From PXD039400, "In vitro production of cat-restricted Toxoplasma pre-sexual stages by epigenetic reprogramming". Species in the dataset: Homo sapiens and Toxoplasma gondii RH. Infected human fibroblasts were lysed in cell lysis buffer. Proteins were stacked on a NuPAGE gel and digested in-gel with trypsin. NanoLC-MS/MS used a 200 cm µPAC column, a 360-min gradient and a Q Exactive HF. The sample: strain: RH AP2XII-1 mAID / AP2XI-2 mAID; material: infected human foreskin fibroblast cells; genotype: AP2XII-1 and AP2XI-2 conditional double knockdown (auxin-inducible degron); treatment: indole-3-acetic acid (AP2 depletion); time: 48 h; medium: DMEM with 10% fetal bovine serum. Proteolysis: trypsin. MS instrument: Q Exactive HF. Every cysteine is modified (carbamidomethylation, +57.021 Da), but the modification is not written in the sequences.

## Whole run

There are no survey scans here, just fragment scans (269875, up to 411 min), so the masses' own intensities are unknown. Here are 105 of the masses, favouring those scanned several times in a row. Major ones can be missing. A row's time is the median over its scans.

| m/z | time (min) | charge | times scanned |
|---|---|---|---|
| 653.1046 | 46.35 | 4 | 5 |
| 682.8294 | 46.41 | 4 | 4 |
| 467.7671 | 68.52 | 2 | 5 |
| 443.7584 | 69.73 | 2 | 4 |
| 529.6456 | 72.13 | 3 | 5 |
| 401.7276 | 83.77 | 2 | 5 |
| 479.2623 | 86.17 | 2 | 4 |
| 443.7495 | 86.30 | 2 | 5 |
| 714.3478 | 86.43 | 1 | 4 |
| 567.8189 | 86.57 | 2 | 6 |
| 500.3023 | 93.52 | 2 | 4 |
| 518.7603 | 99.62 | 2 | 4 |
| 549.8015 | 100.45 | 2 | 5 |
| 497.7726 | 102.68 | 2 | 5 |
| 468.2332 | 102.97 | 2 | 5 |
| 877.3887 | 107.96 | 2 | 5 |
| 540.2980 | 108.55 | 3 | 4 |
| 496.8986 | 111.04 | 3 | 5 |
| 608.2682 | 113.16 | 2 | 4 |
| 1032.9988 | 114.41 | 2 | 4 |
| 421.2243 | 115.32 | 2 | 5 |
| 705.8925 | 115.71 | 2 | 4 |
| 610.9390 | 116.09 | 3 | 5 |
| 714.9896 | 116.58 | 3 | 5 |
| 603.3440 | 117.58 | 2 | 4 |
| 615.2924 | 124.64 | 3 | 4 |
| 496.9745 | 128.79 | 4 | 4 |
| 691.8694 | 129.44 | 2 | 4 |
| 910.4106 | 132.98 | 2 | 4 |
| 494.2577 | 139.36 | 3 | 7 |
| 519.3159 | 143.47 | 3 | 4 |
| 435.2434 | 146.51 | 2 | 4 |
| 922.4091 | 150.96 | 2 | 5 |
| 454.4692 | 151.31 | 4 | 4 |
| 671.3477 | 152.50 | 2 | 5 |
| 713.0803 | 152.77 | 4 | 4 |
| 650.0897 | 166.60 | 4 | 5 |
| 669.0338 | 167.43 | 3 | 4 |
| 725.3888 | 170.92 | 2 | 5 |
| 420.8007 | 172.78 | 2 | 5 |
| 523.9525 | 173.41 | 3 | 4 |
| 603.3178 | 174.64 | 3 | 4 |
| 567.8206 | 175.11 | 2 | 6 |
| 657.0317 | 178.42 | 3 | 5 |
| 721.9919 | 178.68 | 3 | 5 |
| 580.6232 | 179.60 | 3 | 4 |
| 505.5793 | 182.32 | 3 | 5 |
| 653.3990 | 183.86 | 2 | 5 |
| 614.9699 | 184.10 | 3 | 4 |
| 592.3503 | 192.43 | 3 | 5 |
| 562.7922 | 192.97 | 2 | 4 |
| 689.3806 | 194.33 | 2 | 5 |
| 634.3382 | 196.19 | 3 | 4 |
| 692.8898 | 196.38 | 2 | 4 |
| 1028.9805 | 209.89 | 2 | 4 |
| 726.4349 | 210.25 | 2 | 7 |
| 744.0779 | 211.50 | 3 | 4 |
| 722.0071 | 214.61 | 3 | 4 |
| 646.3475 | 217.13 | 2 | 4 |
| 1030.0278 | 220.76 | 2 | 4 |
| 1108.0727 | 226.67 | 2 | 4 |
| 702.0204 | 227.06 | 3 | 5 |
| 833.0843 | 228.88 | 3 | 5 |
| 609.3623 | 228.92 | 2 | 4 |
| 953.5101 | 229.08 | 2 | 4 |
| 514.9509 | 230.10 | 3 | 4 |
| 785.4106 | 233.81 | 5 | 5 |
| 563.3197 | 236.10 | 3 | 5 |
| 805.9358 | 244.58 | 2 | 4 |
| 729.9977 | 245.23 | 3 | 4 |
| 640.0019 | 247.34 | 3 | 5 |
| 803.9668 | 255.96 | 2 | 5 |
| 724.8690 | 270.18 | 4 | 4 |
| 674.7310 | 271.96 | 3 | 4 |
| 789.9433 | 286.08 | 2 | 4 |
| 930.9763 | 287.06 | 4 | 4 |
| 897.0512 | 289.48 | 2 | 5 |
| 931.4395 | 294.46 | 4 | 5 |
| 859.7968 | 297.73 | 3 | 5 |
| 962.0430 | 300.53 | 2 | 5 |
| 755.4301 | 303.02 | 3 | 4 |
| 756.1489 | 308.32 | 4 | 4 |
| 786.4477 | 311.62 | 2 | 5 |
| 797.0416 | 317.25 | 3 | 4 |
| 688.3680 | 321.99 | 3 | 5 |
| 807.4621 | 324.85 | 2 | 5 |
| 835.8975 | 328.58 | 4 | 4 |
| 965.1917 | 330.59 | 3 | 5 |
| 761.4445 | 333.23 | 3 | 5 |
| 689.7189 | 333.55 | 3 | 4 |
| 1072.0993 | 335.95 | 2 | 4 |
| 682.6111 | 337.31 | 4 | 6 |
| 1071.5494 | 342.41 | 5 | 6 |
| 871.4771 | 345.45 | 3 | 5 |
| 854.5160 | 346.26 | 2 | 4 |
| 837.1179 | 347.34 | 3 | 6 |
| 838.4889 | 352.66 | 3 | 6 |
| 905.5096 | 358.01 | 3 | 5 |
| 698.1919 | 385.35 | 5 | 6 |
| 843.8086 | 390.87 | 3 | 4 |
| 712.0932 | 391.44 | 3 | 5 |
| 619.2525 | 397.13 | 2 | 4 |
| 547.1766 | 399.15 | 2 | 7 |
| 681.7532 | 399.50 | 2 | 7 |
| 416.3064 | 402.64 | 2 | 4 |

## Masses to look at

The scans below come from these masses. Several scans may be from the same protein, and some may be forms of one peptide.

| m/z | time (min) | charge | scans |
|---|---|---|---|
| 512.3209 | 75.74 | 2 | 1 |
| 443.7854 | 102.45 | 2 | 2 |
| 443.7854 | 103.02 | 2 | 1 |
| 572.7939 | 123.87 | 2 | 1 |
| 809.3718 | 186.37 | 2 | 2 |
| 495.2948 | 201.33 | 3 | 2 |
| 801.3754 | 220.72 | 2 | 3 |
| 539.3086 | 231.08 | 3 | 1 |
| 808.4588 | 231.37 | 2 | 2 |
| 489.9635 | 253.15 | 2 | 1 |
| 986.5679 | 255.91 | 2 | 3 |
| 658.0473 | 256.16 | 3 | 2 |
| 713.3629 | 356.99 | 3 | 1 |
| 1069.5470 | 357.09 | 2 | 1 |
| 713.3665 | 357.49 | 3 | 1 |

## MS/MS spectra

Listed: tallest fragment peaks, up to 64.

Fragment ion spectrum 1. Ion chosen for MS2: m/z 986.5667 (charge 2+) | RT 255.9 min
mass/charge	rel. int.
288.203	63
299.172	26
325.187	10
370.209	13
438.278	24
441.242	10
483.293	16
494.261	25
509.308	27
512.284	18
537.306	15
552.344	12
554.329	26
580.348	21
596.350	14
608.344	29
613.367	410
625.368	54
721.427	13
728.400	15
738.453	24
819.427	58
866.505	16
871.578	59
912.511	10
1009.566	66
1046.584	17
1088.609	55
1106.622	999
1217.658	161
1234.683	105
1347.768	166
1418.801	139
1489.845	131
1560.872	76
Ranking:
1. LGQLAAALQPPLADPLDLR (very strong, 99%)
From: Transmembrane protein (TGRH88_029050, A0A7J6K800, Toxoplasma gondii)
Ion assignments: 288.203 [y2], 613.367 [y5], 728.400 [y6], 912.511 [y8], 1009.566 [y9], 1106.622 [y10], 1234.683 [y11], 1347.768 [y12], 1418.801 [y13], 1489.845 [y14], 1560.872 [y15], 299.172 [b3], 483.293 [b5], 554.329 [b6], 625.368 [b7], 738.453 [b8], 866.505 [b9], 596.350 [y5-NH3], 1088.609 [y10-H2O], 1217.658 [y11-NH3], 537.306 [b6-NH3], 608.344 [b7-NH3], 721.427 [b8-NH3], 370.209 [internal GQLA], 494.261 [internal PPLAD]

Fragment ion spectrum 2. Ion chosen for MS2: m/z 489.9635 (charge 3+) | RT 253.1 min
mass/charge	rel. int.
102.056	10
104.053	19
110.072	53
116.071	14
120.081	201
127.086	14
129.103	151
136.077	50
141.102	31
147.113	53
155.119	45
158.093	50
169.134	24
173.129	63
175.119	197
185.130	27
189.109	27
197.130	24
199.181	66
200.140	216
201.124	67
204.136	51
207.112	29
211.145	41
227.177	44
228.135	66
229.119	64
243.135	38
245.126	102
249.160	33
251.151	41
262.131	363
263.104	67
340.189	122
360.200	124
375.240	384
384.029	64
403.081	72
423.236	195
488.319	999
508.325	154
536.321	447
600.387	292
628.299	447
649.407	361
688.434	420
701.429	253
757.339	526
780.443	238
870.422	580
Ranking:
1. LATHLLMSLLISR (very strong, 99%)
From: Transmembrane protein (TGRH88_029050, A0A7J6K800, Toxoplasma gondii)
Ion assignments: 175.119 [y1], 375.240 [y3], 488.319 [y4], 688.434 [y6], 185.130 [b2], 423.236 [b4], 536.321 [b5], 649.407 [b6], 780.443 [b7], 158.093 [y1-NH3], 245.126 [y2-NH3], 508.325 [a5], 173.129 [internal SL-CO], 199.181 [internal LL-CO], 201.124 [internal SL], 227.177 [internal LL], 251.151 [internal HL], 104.053 [immonium M], 110.072 [immonium H]

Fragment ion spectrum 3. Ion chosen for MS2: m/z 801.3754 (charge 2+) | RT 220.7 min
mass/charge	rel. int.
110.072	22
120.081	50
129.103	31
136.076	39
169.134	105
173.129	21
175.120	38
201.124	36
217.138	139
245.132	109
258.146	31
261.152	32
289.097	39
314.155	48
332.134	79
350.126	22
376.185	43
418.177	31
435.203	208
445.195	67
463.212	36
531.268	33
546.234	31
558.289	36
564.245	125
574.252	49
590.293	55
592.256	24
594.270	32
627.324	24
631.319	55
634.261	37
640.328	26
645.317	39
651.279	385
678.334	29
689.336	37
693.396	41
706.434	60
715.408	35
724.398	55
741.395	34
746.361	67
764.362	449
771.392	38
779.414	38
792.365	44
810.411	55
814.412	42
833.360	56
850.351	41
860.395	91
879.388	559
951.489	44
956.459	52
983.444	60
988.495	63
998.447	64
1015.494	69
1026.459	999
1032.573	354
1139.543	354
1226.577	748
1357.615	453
Ranking:
1. LMMSLFDLSECQK (very strong, 99%)
From: Transmembrane protein (TGRH88_029050, A0A7J6K800, Toxoplasma gondii)
Ion assignments: 435.203 [y3], 564.245 [y4], 651.279 [y5], 764.362 [y6], 879.388 [y7], 1026.459 [y8], 1139.543 [y9], 1226.577 [y10], 1357.615 [y11], 245.132 [b2], 129.103 [y1-H2O], 258.146 [y2-NH3], 418.177 [y3-NH3], 546.234 [y4-H2O], 445.195 [b4-H2O], 217.138 [a2], 792.365 [precursor-H2O^2], 173.129 [internal SL-CO], 201.124 [internal SL], 289.097 [internal CQ], 376.185 [internal LFD], 120.081 [immonium F]

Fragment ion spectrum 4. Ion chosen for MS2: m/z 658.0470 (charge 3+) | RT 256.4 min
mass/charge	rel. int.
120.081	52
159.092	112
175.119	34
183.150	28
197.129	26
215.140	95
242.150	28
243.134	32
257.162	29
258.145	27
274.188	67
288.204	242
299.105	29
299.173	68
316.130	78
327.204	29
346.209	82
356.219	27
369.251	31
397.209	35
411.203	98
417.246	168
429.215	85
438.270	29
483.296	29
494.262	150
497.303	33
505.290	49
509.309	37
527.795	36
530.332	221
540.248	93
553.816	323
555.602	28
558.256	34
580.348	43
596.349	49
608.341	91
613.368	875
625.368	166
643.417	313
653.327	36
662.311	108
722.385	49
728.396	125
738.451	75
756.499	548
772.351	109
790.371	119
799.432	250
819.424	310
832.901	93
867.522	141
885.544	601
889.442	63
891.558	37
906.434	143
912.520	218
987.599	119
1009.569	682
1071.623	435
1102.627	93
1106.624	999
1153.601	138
The same neutral mass as scan 1, in a different charge state. Recurring here: that scan's b7, b8, y2, y5, y6, y8, y9 and y10.
Ranking:
1. LGQLAAALQPPLADPLDLR (very strong, 99%)
From: Transmembrane protein (TGRH88_029050, A0A7J6K800, Toxoplasma gondii)
Ion assignments: 175.119 [y1], 288.204 [y2], 613.368 [y5], 728.396 [y6], 799.432 [y7], 912.520 [y8], 1009.569 [y9], 505.290 [y9^2], 1106.624 [y10], 553.816 [y10^2], 299.173 [b3], 483.296 [b5], 625.368 [b7], 738.451 [b8], 596.349 [y5-NH3], 608.341 [b7-NH3], 242.150 [internal QL], 327.204 [internal LAAA], 397.209 [internal PLAD], 494.262 [internal PPLAD]
Likely interfering peptide: ELWELLLAAQK/2 at m/z 657.38, with 243.134 [b2], 346.209 [y3], 417.246 [y4], 429.215 [b3], 530.332 [y5], 558.256 [b4], 643.417 [y6], 756.499 [y7], 885.544 [y8], 1071.623 [y9]

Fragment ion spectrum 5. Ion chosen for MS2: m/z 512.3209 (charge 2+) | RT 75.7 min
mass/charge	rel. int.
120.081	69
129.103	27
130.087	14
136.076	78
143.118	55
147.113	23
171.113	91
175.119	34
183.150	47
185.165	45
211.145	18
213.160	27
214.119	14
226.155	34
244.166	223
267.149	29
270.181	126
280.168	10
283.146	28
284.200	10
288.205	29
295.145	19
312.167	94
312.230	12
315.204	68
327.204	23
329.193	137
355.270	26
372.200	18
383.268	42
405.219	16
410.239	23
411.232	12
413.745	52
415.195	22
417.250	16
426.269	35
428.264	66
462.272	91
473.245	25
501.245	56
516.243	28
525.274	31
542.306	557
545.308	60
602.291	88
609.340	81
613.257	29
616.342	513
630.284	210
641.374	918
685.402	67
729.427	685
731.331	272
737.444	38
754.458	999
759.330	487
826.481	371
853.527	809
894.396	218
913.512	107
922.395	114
Ranking:
1. AVVLVNVPGR (very strong, 99%)
From: Transmembrane protein (TGRH88_029050, A0A7J6K800, Toxoplasma gondii)
Ion assignments: 175.119 [y1], 329.193 [y3], 428.264 [y4], 542.306 [y5], 641.374 [y6], 754.458 [y7], 853.527 [y8], 171.113 [b2], 270.181 [b3], 383.268 [b4], 312.167 [y3-NH3], 411.232 [y4-NH3], 525.274 [y5-NH3], 143.118 [a2], 355.270 [a4], 185.165 [internal VL-CO], 213.160 [internal VL], 214.119 [internal VN], 312.230 [internal VVL], 327.204 [internal LVN], 410.239 [internal VNVP], 426.269 [internal VLVN]
Likely interfering peptide: SQREEEYFFAPK/3 at m/z 510.91, with 147.113 [y1], 244.166 [y2], 315.204 [y3], 372.200 [b3], 462.272 [y4], 501.245 [b4], 609.340 [y5], 630.284 [b5], 759.330 [b6], 922.395 [b7]

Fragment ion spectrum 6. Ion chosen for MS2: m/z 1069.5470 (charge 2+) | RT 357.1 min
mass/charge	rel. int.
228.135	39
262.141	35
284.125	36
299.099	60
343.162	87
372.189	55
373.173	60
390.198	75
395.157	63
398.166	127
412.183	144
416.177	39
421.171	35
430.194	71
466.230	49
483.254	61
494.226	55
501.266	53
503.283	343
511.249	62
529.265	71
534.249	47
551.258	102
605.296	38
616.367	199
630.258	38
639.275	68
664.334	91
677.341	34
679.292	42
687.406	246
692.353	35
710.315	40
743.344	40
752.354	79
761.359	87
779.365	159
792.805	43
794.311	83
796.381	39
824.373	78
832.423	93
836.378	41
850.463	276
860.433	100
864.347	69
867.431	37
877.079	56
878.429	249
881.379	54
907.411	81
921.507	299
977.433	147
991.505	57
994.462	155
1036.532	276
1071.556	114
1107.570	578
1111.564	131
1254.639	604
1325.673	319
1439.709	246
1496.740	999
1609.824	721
Ranking:
1. LNDSVLGNAFADAYAILQDK (very strong, 99%)
From: Transmembrane protein (TGRH88_029050, A0A7J6K800, Toxoplasma gondii)
Ion assignments: 262.141 [y2], 390.198 [y3], 503.283 [y4], 616.367 [y5], 687.406 [y6], 850.463 [y7], 921.507 [y8], 1036.532 [y9], 1107.570 [y10], 1254.639 [y11], 1325.673 [y12], 1439.709 [y13], 1496.740 [y14], 1609.824 [y15], 228.135 [b2], 343.162 [b3], 430.194 [b4], 529.265 [b5], 372.189 [y3-H2O], 373.173 [y3-NH3], 412.183 [b4-H2O], 511.249 [b5-H2O], 796.381 [b8-NH3], 501.266 [a5], 416.177 [internal NDSV], 421.171 [internal ADAY]

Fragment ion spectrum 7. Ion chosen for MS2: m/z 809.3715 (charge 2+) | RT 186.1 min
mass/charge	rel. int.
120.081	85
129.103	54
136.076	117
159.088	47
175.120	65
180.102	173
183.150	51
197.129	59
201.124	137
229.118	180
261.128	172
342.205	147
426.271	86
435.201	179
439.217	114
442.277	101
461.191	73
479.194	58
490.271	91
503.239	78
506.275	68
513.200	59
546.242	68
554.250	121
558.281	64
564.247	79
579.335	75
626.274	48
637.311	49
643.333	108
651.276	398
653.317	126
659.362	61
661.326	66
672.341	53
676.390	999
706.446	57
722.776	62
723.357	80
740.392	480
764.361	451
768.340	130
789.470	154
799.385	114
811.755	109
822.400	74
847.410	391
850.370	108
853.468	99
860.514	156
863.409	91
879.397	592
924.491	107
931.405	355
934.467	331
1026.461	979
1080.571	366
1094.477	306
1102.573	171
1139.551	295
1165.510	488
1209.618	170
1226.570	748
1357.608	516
Relative to scan 3, this peptide measures about 15.99 Da heavier. Recurring here: scan 3's y4, y5, y6, y7, y8, y9, y10 and y11. Moved by the same mass: scan 3's b2 to 261.128.
Ranking:
1. LM(+15.99)MSLFDLSECQK (very strong, 99%)
From: Transmembrane protein (TGRH88_029050, A0A7J6K800, Toxoplasma gondii)
Ion assignments: 435.201 [y3], 564.247 [y4], 651.276 [y5], 764.361 [y6], 879.397 [y7], 1026.461 [y8], 1139.551 [y9], 1226.570 [y10], 1357.608 [y11], 261.128 [b2], 479.194 [b4], 129.103 [y1-H2O], 546.242 [y4-H2O], 197.129 [b2-CH4SO], 461.191 [b4-H2O], 1165.510 [b10-H2O], 201.124 [internal SL], 229.118 [internal DL], 120.081 [immonium F]

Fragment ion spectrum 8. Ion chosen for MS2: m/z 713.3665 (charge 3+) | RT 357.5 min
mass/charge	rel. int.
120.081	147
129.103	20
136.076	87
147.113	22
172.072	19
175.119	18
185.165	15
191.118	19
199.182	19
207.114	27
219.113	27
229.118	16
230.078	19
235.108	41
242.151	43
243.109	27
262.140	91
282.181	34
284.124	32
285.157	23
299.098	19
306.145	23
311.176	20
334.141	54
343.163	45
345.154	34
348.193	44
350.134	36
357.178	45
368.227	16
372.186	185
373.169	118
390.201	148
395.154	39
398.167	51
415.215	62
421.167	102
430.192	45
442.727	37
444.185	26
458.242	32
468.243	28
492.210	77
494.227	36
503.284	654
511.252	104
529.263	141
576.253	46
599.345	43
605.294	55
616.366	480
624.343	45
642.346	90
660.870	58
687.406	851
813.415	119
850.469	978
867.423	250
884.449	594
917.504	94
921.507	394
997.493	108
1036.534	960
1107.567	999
The same neutral mass as scan 6, in a different charge state and at about the same time. Recurring here: scan 6's y3, y4, y5, y6, y7, y8, y9 and y10.
Ranking:
1. LNDSVLGNAFADAYAILQDK (very strong, 99%)
From: Transmembrane protein (TGRH88_029050, A0A7J6K800, Toxoplasma gondii)
Ion assignments: 147.113 [y1], 262.140 [y2], 390.201 [y3], 503.284 [y4], 616.366 [y5], 687.406 [y6], 850.469 [y7], 921.507 [y8], 1036.534 [y9], 1107.567 [y10], 343.163 [b3], 430.192 [b4], 529.263 [b5], 642.346 [b6], 813.415 [b8], 884.449 [b9], 129.103 [y1-H2O], 372.186 [y3-H2O], 373.169 [y3-NH3], 599.345 [y5-NH3], 511.252 [b5-H2O], 624.343 [b6-H2O], 867.423 [b9-NH3], 172.072 [internal GN], 191.118 [internal AF-CO], 207.114 [internal AY-CO], 219.113 [internal AF], 230.078 [internal ND], 235.108 [internal AY], 242.151 [internal LQ], 243.109 [internal GNA], 285.157 [internal LGN], 306.145 [internal AYA], 334.141 [internal FAD], 348.193 [internal YAI], 350.134 [internal DAY], 357.178 [internal LQD], 120.081 [immonium F], 136.076 [immonium Y]

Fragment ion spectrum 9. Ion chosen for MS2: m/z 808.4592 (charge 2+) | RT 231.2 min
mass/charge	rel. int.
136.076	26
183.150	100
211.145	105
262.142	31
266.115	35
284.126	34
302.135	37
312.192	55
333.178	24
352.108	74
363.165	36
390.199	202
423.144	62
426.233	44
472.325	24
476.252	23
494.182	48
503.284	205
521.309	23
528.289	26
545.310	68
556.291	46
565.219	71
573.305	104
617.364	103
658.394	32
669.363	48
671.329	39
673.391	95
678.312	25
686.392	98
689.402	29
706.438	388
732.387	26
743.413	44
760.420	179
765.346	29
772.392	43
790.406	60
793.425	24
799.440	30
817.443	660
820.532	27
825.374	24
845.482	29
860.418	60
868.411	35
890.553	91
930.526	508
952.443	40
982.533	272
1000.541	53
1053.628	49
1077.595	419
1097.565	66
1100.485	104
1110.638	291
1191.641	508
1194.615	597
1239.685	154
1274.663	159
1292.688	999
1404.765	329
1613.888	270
Ranking:
1. IPITNFLGSGIIGADK (very strong, 99%)
From: Transmembrane protein (TGRH88_029050, A0A7J6K800, Toxoplasma gondii)
Ion assignments: 262.142 [y2], 333.178 [y3], 390.199 [y4], 503.284 [y5], 673.391 [y7], 760.420 [y8], 817.443 [y9], 930.526 [y10], 1077.595 [y11], 1191.641 [y12], 1292.688 [y13], 211.145 [b2], 686.392 [b6], 1000.541 [b10], 521.309 [b5-H2O], 669.363 [b6-NH3], 982.533 [b10-H2O], 183.150 [a2], 658.394 [a6], 312.192 [internal PIT], 363.165 [internal TNF], 426.233 [internal PITN], 476.252 [internal ITNF], 573.305 [internal PITNF]

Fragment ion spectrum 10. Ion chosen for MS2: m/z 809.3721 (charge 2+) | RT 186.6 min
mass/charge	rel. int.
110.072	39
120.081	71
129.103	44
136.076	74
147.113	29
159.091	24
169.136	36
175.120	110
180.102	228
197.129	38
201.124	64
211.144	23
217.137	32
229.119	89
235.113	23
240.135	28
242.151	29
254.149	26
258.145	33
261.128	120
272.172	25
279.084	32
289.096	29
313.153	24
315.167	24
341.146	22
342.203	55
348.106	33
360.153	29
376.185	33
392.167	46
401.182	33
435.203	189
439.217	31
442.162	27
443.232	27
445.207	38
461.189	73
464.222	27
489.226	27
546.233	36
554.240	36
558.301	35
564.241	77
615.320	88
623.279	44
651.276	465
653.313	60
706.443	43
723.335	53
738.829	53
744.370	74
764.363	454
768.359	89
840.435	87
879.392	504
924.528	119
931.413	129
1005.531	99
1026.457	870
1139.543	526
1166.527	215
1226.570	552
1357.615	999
The same precursor as scan 7. Shared peaks include scan 7's y4, y5, y6, y7, y8, y9, y10 and y11.
Ranking:
1. LM(+15.99)MSLFDLSECQK (very strong, 99%)
From: Transmembrane protein (TGRH88_029050, A0A7J6K800, Toxoplasma gondii)
Ion assignments: 147.113 [y1], 435.203 [y3], 564.241 [y4], 651.276 [y5], 764.363 [y6], 879.392 [y7], 1026.457 [y8], 1139.543 [y9], 1226.570 [y10], 1357.615 [y11], 261.128 [b2], 392.167 [b3], 129.103 [y1-H2O], 258.145 [y2-NH3], 546.233 [y4-H2O], 197.129 [b2-CH4SO], 461.189 [b4-H2O], 201.124 [internal SL], 229.119 [internal DL], 279.084 [internal M(+15.99)M], 289.096 [internal CQ], 376.185 [internal LFD], 120.081 [immonium F]

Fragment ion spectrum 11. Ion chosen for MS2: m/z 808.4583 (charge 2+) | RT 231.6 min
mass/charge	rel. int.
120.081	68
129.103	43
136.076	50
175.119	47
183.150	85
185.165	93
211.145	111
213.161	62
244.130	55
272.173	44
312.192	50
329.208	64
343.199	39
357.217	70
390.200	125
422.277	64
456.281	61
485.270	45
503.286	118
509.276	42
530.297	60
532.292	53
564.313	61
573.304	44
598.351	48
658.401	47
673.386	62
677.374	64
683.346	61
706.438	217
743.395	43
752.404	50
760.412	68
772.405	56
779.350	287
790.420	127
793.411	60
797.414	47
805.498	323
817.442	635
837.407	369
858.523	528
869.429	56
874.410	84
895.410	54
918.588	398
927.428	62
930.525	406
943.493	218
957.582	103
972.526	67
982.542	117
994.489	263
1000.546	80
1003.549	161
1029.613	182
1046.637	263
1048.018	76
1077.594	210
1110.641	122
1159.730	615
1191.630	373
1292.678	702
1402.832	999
Same precursor as scan 9 and at about the same time. The peaks in common include that scan's y5, y7, y8, y9, y10, y11, y12 and y13.
Ranking:
1. IPITNFLGSGIIGADK (very strong, 99%)
From: Transmembrane protein (TGRH88_029050, A0A7J6K800, Toxoplasma gondii)
Ion assignments: 390.200 [y4], 503.286 [y5], 673.386 [y7], 760.412 [y8], 817.442 [y9], 930.525 [y10], 1077.594 [y11], 1191.630 [y12], 1292.678 [y13], 211.145 [b2], 1000.546 [b10], 129.103 [y1-H2O], 244.130 [y2-H2O], 485.270 [y5-H2O], 598.351 [y6-H2O], 743.395 [y8-NH3], 530.297 [y11-H2O^2], 982.542 [b10-H2O], 183.150 [a2], 312.192 [internal PIT], 573.304 [internal PITNF], 120.081 [immonium F]

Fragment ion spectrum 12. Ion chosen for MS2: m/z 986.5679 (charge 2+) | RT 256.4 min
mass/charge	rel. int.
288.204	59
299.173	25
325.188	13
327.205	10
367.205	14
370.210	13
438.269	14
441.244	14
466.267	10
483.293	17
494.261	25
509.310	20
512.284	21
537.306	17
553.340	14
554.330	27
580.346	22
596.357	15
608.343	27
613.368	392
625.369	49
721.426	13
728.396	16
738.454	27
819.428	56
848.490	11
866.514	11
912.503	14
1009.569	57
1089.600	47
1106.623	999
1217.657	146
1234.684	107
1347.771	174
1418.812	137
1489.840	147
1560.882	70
The same neutral mass as scan 4, at another charge and at about the same time. Shared peaks include scan 4's b5, b7, b8, y2, y5, y6, y9 and y10.
Ranking:
1. LGQLAAALQPPLADPLDLR (very strong, 99%)
From: Transmembrane protein (TGRH88_029050, A0A7J6K800, Toxoplasma gondii)
Ion assignments: 288.204 [y2], 613.368 [y5], 728.396 [y6], 1009.569 [y9], 1106.623 [y10], 1234.684 [y11], 1347.771 [y12], 1418.812 [y13], 1489.840 [y14], 1560.882 [y15], 299.173 [b3], 483.293 [b5], 554.330 [b6], 625.369 [b7], 738.454 [b8], 866.514 [b9], 1089.600 [y10-NH3], 1217.657 [y11-NH3], 466.267 [b5-NH3], 537.306 [b6-NH3], 608.343 [b7-NH3], 721.426 [b8-NH3], 327.205 [internal LAAA], 370.210 [internal GQLA], 494.261 [internal PPLAD]

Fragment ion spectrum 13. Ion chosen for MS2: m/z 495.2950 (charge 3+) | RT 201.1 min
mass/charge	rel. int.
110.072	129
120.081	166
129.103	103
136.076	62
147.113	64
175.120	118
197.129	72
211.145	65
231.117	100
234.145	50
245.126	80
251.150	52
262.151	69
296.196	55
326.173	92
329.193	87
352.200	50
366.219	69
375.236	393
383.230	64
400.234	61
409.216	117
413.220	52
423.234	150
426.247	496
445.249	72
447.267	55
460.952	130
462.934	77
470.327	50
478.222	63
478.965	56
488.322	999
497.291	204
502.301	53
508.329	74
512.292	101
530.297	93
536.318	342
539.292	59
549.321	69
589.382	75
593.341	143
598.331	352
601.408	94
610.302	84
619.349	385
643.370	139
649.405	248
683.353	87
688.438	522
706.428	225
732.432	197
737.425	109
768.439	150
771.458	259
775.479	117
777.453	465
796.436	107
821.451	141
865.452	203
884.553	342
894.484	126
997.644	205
Compared with scan 2, the neutral mass is about 15.99 Da heavier. Shared peaks include scan 2's b4, b5, b6, y1, y3, y4 and y6. Shifted by that mass: that scan's b7 to 796.436.
Ranking:
1. LATHLLM(+15.99)SLLISR (very strong, 99%)
From: Transmembrane protein (TGRH88_029050, A0A7J6K800, Toxoplasma gondii)
Ion assignments: 175.120 [y1], 262.151 [y2], 375.236 [y3], 488.322 [y4], 601.408 [y5], 688.438 [y6], 423.234 [b4], 536.318 [b5], 649.405 [b6], 796.436 [b7], 245.126 [y2-NH3], 884.553 [y8-CH4SO], 997.644 [y9-CH4SO], 865.452 [b8-H2O], 352.200 [internal THL], 110.072 [immonium H]

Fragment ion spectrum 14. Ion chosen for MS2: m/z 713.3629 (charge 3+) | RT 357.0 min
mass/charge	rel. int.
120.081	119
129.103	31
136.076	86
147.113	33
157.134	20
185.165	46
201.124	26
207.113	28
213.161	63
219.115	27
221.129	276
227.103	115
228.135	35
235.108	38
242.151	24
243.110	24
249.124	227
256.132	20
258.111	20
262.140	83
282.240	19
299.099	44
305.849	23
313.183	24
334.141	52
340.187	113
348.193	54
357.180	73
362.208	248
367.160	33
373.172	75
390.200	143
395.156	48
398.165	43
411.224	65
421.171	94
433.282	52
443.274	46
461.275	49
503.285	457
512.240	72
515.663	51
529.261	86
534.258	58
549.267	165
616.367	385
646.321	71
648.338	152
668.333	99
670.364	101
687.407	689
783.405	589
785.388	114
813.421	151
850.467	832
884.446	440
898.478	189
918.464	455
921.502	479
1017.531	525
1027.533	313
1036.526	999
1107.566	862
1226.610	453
Same precursor as scan 8. Recurring here: that scan's y3, y4, y5, y6, y7, y8, y9 and y10.
Ranking:
1. LNDSVLGNAFADAYAILQDK (very strong, 99%)
From: Transmembrane protein (TGRH88_029050, A0A7J6K800, Toxoplasma gondii)
Ion assignments: 147.113 [y1], 262.140 [y2], 390.200 [y3], 503.285 [y4], 616.367 [y5], 687.407 [y6], 850.467 [y7], 921.502 [y8], 1036.526 [y9], 1107.566 [y10], 898.478 [y17^2], 228.135 [b2], 529.261 [b5], 813.421 [b8], 884.446 [b9], 129.103 [y1-H2O], 373.172 [y3-NH3], 512.240 [b5-NH3], 185.165 [internal VL-CO], 207.113 [internal AY-CO], 213.161 [internal VL], 219.115 [internal AF], 235.108 [internal AY], 242.151 [internal LQ], 243.110 [internal GNA], 334.141 [internal FAD], 348.193 [internal YAI], 357.180 [internal LQD], 421.171 [internal ADAY], 120.081 [immonium F], 136.076 [immonium Y]
Likely interfering peptide: TFLVIPELAQELHVWTDK/3 at m/z 713.72, with 249.124 [b2], 362.208 [b3], 461.275 [b4], 549.267 [y4], 648.338 [y5], 1226.610 [y10]

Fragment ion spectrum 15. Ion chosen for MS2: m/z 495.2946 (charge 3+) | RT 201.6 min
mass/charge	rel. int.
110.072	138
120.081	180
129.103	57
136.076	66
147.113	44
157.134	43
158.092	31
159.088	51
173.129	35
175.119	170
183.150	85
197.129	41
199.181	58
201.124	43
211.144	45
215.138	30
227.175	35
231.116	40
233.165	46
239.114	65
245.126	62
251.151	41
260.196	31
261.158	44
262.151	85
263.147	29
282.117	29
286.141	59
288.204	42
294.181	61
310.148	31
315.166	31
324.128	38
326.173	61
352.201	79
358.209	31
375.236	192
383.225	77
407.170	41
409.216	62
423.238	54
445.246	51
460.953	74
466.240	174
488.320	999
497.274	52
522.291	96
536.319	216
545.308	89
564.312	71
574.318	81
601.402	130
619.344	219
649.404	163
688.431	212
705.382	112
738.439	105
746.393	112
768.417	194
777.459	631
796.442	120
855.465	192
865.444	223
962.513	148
Same precursor as scan 13. Shared peaks include that scan's b6, b7, y1, y2, y3, y4, y5 and y6.
Ranking:
1. LATHLLM(+15.99)SLLISR (very strong, 98%)
From: Transmembrane protein (TGRH88_029050, A0A7J6K800, Toxoplasma gondii)
Ion assignments: 175.119 [y1], 262.151 [y2], 375.236 [y3], 488.320 [y4], 601.402 [y5], 688.431 [y6], 423.238 [b4], 536.319 [b5], 649.404 [b6], 796.442 [b7], 158.092 [y1-NH3], 245.126 [y2-NH3], 358.209 [y3-NH3], 157.134 [a2], 173.129 [internal SL-CO], 199.181 [internal LL-CO], 201.124 [internal SL], 227.175 [internal LL], 239.114 [internal TH], 251.151 [internal HL], 352.201 [internal THL], 110.072 [immonium H]

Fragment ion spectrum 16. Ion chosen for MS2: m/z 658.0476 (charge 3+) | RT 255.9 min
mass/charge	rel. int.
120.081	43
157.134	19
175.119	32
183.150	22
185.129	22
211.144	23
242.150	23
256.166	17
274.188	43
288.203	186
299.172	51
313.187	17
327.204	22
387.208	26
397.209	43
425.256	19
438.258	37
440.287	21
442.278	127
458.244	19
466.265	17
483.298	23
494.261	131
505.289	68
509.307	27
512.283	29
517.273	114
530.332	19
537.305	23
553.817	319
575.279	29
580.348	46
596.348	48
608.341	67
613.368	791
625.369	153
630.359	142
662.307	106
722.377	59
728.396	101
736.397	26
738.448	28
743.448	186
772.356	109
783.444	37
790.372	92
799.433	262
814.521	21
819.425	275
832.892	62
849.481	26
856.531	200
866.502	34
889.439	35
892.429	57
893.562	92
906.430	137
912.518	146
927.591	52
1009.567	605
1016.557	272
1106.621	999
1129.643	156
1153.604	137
The same neutral mass as scan 12, in a different charge state. Shared peaks include scan 12's b5, b7, b8, y2, y5, y6, y9 and y10.
Ranking:
1. LGQLAAALQPPLADPLDLR (very strong, 99%)
From: Transmembrane protein (TGRH88_029050, A0A7J6K800, Toxoplasma gondii)
Ion assignments: 175.119 [y1], 288.203 [y2], 613.368 [y5], 728.396 [y6], 799.433 [y7], 912.518 [y8], 1009.567 [y9], 505.289 [y9^2], 1106.621 [y10], 553.817 [y10^2], 299.172 [b3], 483.298 [b5], 625.369 [b7], 738.448 [b8], 466.265 [b5-NH3], 537.305 [b6-NH3], 608.341 [b7-NH3], 849.481 [b9-NH3], 157.134 [internal LA-CO], 183.150 [internal PL-CO], 185.129 [internal LA], 211.144 [internal PL], 242.150 [internal QL], 256.166 [internal LAA], 313.187 [internal QLA], 327.204 [internal LAAA], 397.209 [internal PLAD], 494.261 [internal PPLAD]

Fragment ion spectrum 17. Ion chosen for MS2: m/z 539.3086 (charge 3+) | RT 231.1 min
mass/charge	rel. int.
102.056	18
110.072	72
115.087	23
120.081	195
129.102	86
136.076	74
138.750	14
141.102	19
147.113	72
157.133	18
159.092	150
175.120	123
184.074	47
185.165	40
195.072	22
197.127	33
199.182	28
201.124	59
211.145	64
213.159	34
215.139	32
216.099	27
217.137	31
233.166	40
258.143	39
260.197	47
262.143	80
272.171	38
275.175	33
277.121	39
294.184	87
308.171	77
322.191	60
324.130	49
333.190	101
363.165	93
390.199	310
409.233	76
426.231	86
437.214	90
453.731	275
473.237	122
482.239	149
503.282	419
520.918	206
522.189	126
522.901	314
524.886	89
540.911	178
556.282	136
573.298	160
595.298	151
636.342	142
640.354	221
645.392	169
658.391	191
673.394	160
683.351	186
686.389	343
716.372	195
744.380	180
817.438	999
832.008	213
Same neutral mass as scan 9, at another charge and at about the same time. Recurring here: scan 9's b2, b6, y2, y4, y5, y7 and y9.
Ranking:
1. IPITNFLGSGIIGADK (very strong, 99%)
From: Transmembrane protein (TGRH88_029050, A0A7J6K800, Toxoplasma gondii)
Ion assignments: 147.113 [y1], 262.143 [y2], 390.199 [y4], 503.282 [y5], 673.394 [y7], 817.438 [y9], 211.145 [b2], 686.389 [b6], 129.102 [y1-H2O], 658.391 [a6], 258.143 [internal LGS], 363.165 [internal TNF], 120.081 [immonium F]

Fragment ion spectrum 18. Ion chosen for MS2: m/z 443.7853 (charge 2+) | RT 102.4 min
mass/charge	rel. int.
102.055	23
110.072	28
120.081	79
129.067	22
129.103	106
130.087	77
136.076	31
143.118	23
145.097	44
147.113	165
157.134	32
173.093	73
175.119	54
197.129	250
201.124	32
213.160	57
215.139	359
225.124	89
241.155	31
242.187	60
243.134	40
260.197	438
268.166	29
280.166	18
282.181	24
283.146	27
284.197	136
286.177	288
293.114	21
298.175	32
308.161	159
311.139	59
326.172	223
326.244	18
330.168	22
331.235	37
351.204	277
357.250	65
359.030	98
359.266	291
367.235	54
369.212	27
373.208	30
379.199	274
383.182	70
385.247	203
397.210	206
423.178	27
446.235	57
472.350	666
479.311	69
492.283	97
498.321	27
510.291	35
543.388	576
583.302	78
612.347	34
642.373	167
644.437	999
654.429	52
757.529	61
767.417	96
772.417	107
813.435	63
Ranking:
1. ELTALVLK (very strong, 99%)
From: Transmembrane protein (TGRH88_029050, A0A7J6K800, Toxoplasma gondii)
Ion assignments: 147.113 [y1], 260.197 [y2], 359.266 [y3], 472.350 [y4], 543.388 [y5], 644.437 [y6], 243.134 [b2], 129.103 [y1-H2O], 130.087 [y1-NH3], 242.187 [y2-H2O], 225.124 [b2-H2O], 326.172 [b3-H2O], 397.210 [b4-H2O], 510.291 [b5-H2O], 102.055 [a1], 215.139 [a2], 145.097 [internal TA-CO], 173.093 [internal TA], 213.160 [internal LV], 268.166 [internal LTA-H2O], 284.197 [internal ALV], 286.177 [internal LTA], 326.244 [internal LVL], 385.247 [internal TALV]

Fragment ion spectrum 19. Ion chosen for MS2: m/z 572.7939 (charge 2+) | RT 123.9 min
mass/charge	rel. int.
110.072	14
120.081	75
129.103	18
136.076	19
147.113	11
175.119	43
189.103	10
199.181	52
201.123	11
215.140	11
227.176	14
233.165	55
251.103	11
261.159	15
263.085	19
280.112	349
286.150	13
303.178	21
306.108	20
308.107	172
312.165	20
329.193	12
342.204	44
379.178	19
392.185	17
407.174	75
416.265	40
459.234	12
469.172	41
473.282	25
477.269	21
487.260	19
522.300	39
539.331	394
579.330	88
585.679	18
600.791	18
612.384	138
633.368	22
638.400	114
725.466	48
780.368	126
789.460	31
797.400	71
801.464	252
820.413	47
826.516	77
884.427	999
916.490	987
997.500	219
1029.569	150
Ranking:
1. FLSW(+31.99)YIQR (strong, 90%)
From: Transmembrane protein (TGRH88_029050, A0A7J6K800, Toxoplasma gondii)
Ion assignments: 175.119 [y1], 303.178 [y2], 416.265 [y3], 579.330 [y4], 797.400 [y5], 884.427 [y6], 997.500 [y7], 261.159 [b2], 286.150 [y2-NH3], 780.368 [y5-NH3], 233.165 [a2], 469.172 [internal SW(+31.99)Y], 120.081 [immonium F], 136.076 [immonium Y]

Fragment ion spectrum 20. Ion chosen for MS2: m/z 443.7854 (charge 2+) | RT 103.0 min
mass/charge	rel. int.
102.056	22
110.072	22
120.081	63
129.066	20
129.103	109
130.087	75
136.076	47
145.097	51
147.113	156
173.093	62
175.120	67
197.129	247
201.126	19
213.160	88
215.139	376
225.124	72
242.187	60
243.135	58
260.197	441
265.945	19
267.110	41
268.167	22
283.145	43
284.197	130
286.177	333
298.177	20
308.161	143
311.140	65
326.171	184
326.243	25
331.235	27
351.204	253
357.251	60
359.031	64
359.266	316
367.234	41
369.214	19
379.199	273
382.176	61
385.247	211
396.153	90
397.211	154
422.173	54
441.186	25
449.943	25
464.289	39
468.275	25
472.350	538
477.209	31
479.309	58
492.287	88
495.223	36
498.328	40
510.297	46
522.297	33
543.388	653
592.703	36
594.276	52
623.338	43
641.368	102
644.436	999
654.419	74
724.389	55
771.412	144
The same precursor as scan 18. Recurring here: that scan's b2, y1, y2, y3, y4, y5 and y6.
Ranking:
1. ELTALVLK (very strong, 99%)
From: Transmembrane protein (TGRH88_029050, A0A7J6K800, Toxoplasma gondii)
Ion assignments: 147.113 [y1], 260.197 [y2], 359.266 [y3], 472.350 [y4], 543.388 [y5], 644.436 [y6], 243.135 [b2], 129.103 [y1-H2O], 130.087 [y1-NH3], 242.187 [y2-H2O], 225.124 [b2-H2O], 326.171 [b3-H2O], 397.211 [b4-H2O], 510.297 [b5-H2O], 102.056 [a1], 215.139 [a2], 145.097 [internal TA-CO], 173.093 [internal TA], 213.160 [internal LV], 268.167 [internal LTA-H2O], 284.197 [internal ALV], 286.177 [internal LTA], 326.243 [internal LVL], 385.247 [internal TALV]

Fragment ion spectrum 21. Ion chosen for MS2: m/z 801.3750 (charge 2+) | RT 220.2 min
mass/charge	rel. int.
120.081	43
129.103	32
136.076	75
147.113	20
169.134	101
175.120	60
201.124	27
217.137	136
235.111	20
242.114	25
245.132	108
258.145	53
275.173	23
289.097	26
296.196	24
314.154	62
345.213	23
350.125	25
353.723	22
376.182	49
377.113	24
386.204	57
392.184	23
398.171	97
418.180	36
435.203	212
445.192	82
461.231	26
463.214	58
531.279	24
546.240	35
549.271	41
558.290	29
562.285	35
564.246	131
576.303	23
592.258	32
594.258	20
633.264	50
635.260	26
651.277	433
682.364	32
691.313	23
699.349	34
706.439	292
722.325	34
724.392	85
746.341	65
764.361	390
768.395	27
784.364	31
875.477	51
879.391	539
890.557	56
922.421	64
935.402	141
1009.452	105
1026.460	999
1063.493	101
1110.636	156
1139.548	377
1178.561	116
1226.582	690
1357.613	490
Same precursor as scan 3. The peaks in common include that scan's y4, y5, y6, y7, y8, y9, y10 and y11.
Ranking:
1. LMMSLFDLSECQK (very strong, 99%)
From: Transmembrane protein (TGRH88_029050, A0A7J6K800, Toxoplasma gondii)
Ion assignments: 147.113 [y1], 275.173 [y2], 435.203 [y3], 564.246 [y4], 651.277 [y5], 764.361 [y6], 879.391 [y7], 1026.460 [y8], 1139.548 [y9], 1226.582 [y10], 1357.613 [y11], 245.132 [b2], 129.103 [y1-H2O], 258.145 [y2-NH3], 418.180 [y3-NH3], 546.240 [y4-H2O], 633.264 [y5-H2O], 445.192 [b4-H2O], 217.137 [a2], 201.124 [internal SL], 289.097 [internal CQ], 377.113 [internal SEC], 120.081 [immonium F]

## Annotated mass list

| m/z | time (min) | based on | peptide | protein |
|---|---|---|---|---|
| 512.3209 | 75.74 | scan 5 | AVVLVNVPGR | Transmembrane protein (A0A7J6K800) |
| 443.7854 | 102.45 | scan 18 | ELTALVLK | Transmembrane protein (A0A7J6K800) |
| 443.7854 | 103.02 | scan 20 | ELTALVLK | Transmembrane protein (A0A7J6K800) |
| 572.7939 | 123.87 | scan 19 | FLSW(+31.99)YIQR | Transmembrane protein (A0A7J6K800) |
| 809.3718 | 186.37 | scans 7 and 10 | LM(+15.99)MSLFDLSECQK | Transmembrane protein (A0A7J6K800) |
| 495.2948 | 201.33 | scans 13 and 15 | LATHLLM(+15.99)SLLISR | Transmembrane protein (A0A7J6K800) |
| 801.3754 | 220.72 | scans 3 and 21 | LMMSLFDLSECQK | Transmembrane protein (A0A7J6K800) |
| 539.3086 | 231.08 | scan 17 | IPITNFLGSGIIGADK | Transmembrane protein (A0A7J6K800) |
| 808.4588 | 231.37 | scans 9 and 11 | IPITNFLGSGIIGADK | Transmembrane protein (A0A7J6K800) |
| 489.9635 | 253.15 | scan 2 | LATHLLMSLLISR | Transmembrane protein (A0A7J6K800) |
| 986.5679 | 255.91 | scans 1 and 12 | LGQLAAALQPPLADPLDLR | Transmembrane protein (A0A7J6K800) |
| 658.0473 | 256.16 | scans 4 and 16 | LGQLAAALQPPLADPLDLR | Transmembrane protein (A0A7J6K800) |
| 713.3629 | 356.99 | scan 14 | LNDSVLGNAFADAYAILQDK | Transmembrane protein (A0A7J6K800) |
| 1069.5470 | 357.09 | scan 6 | LNDSVLGNAFADAYAILQDK | Transmembrane protein (A0A7J6K800) |
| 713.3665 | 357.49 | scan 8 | LNDSVLGNAFADAYAILQDK | Transmembrane protein (A0A7J6K800) |

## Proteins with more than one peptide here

- Scans 1, 2, 3, 4, 5, 6, 7, 8, 9, 10, 11, 12, 13, 14, 15, 16, 17, 18, 19, 20 and 21: 8 peptides of Transmembrane protein (TGRH88_029050, A0A7J6K800, Toxoplasma gondii). These scans cover residues 273-304, 310-319, 329-341, 419-438, 458-465, 520-527 and 597-612 of its 663 residues.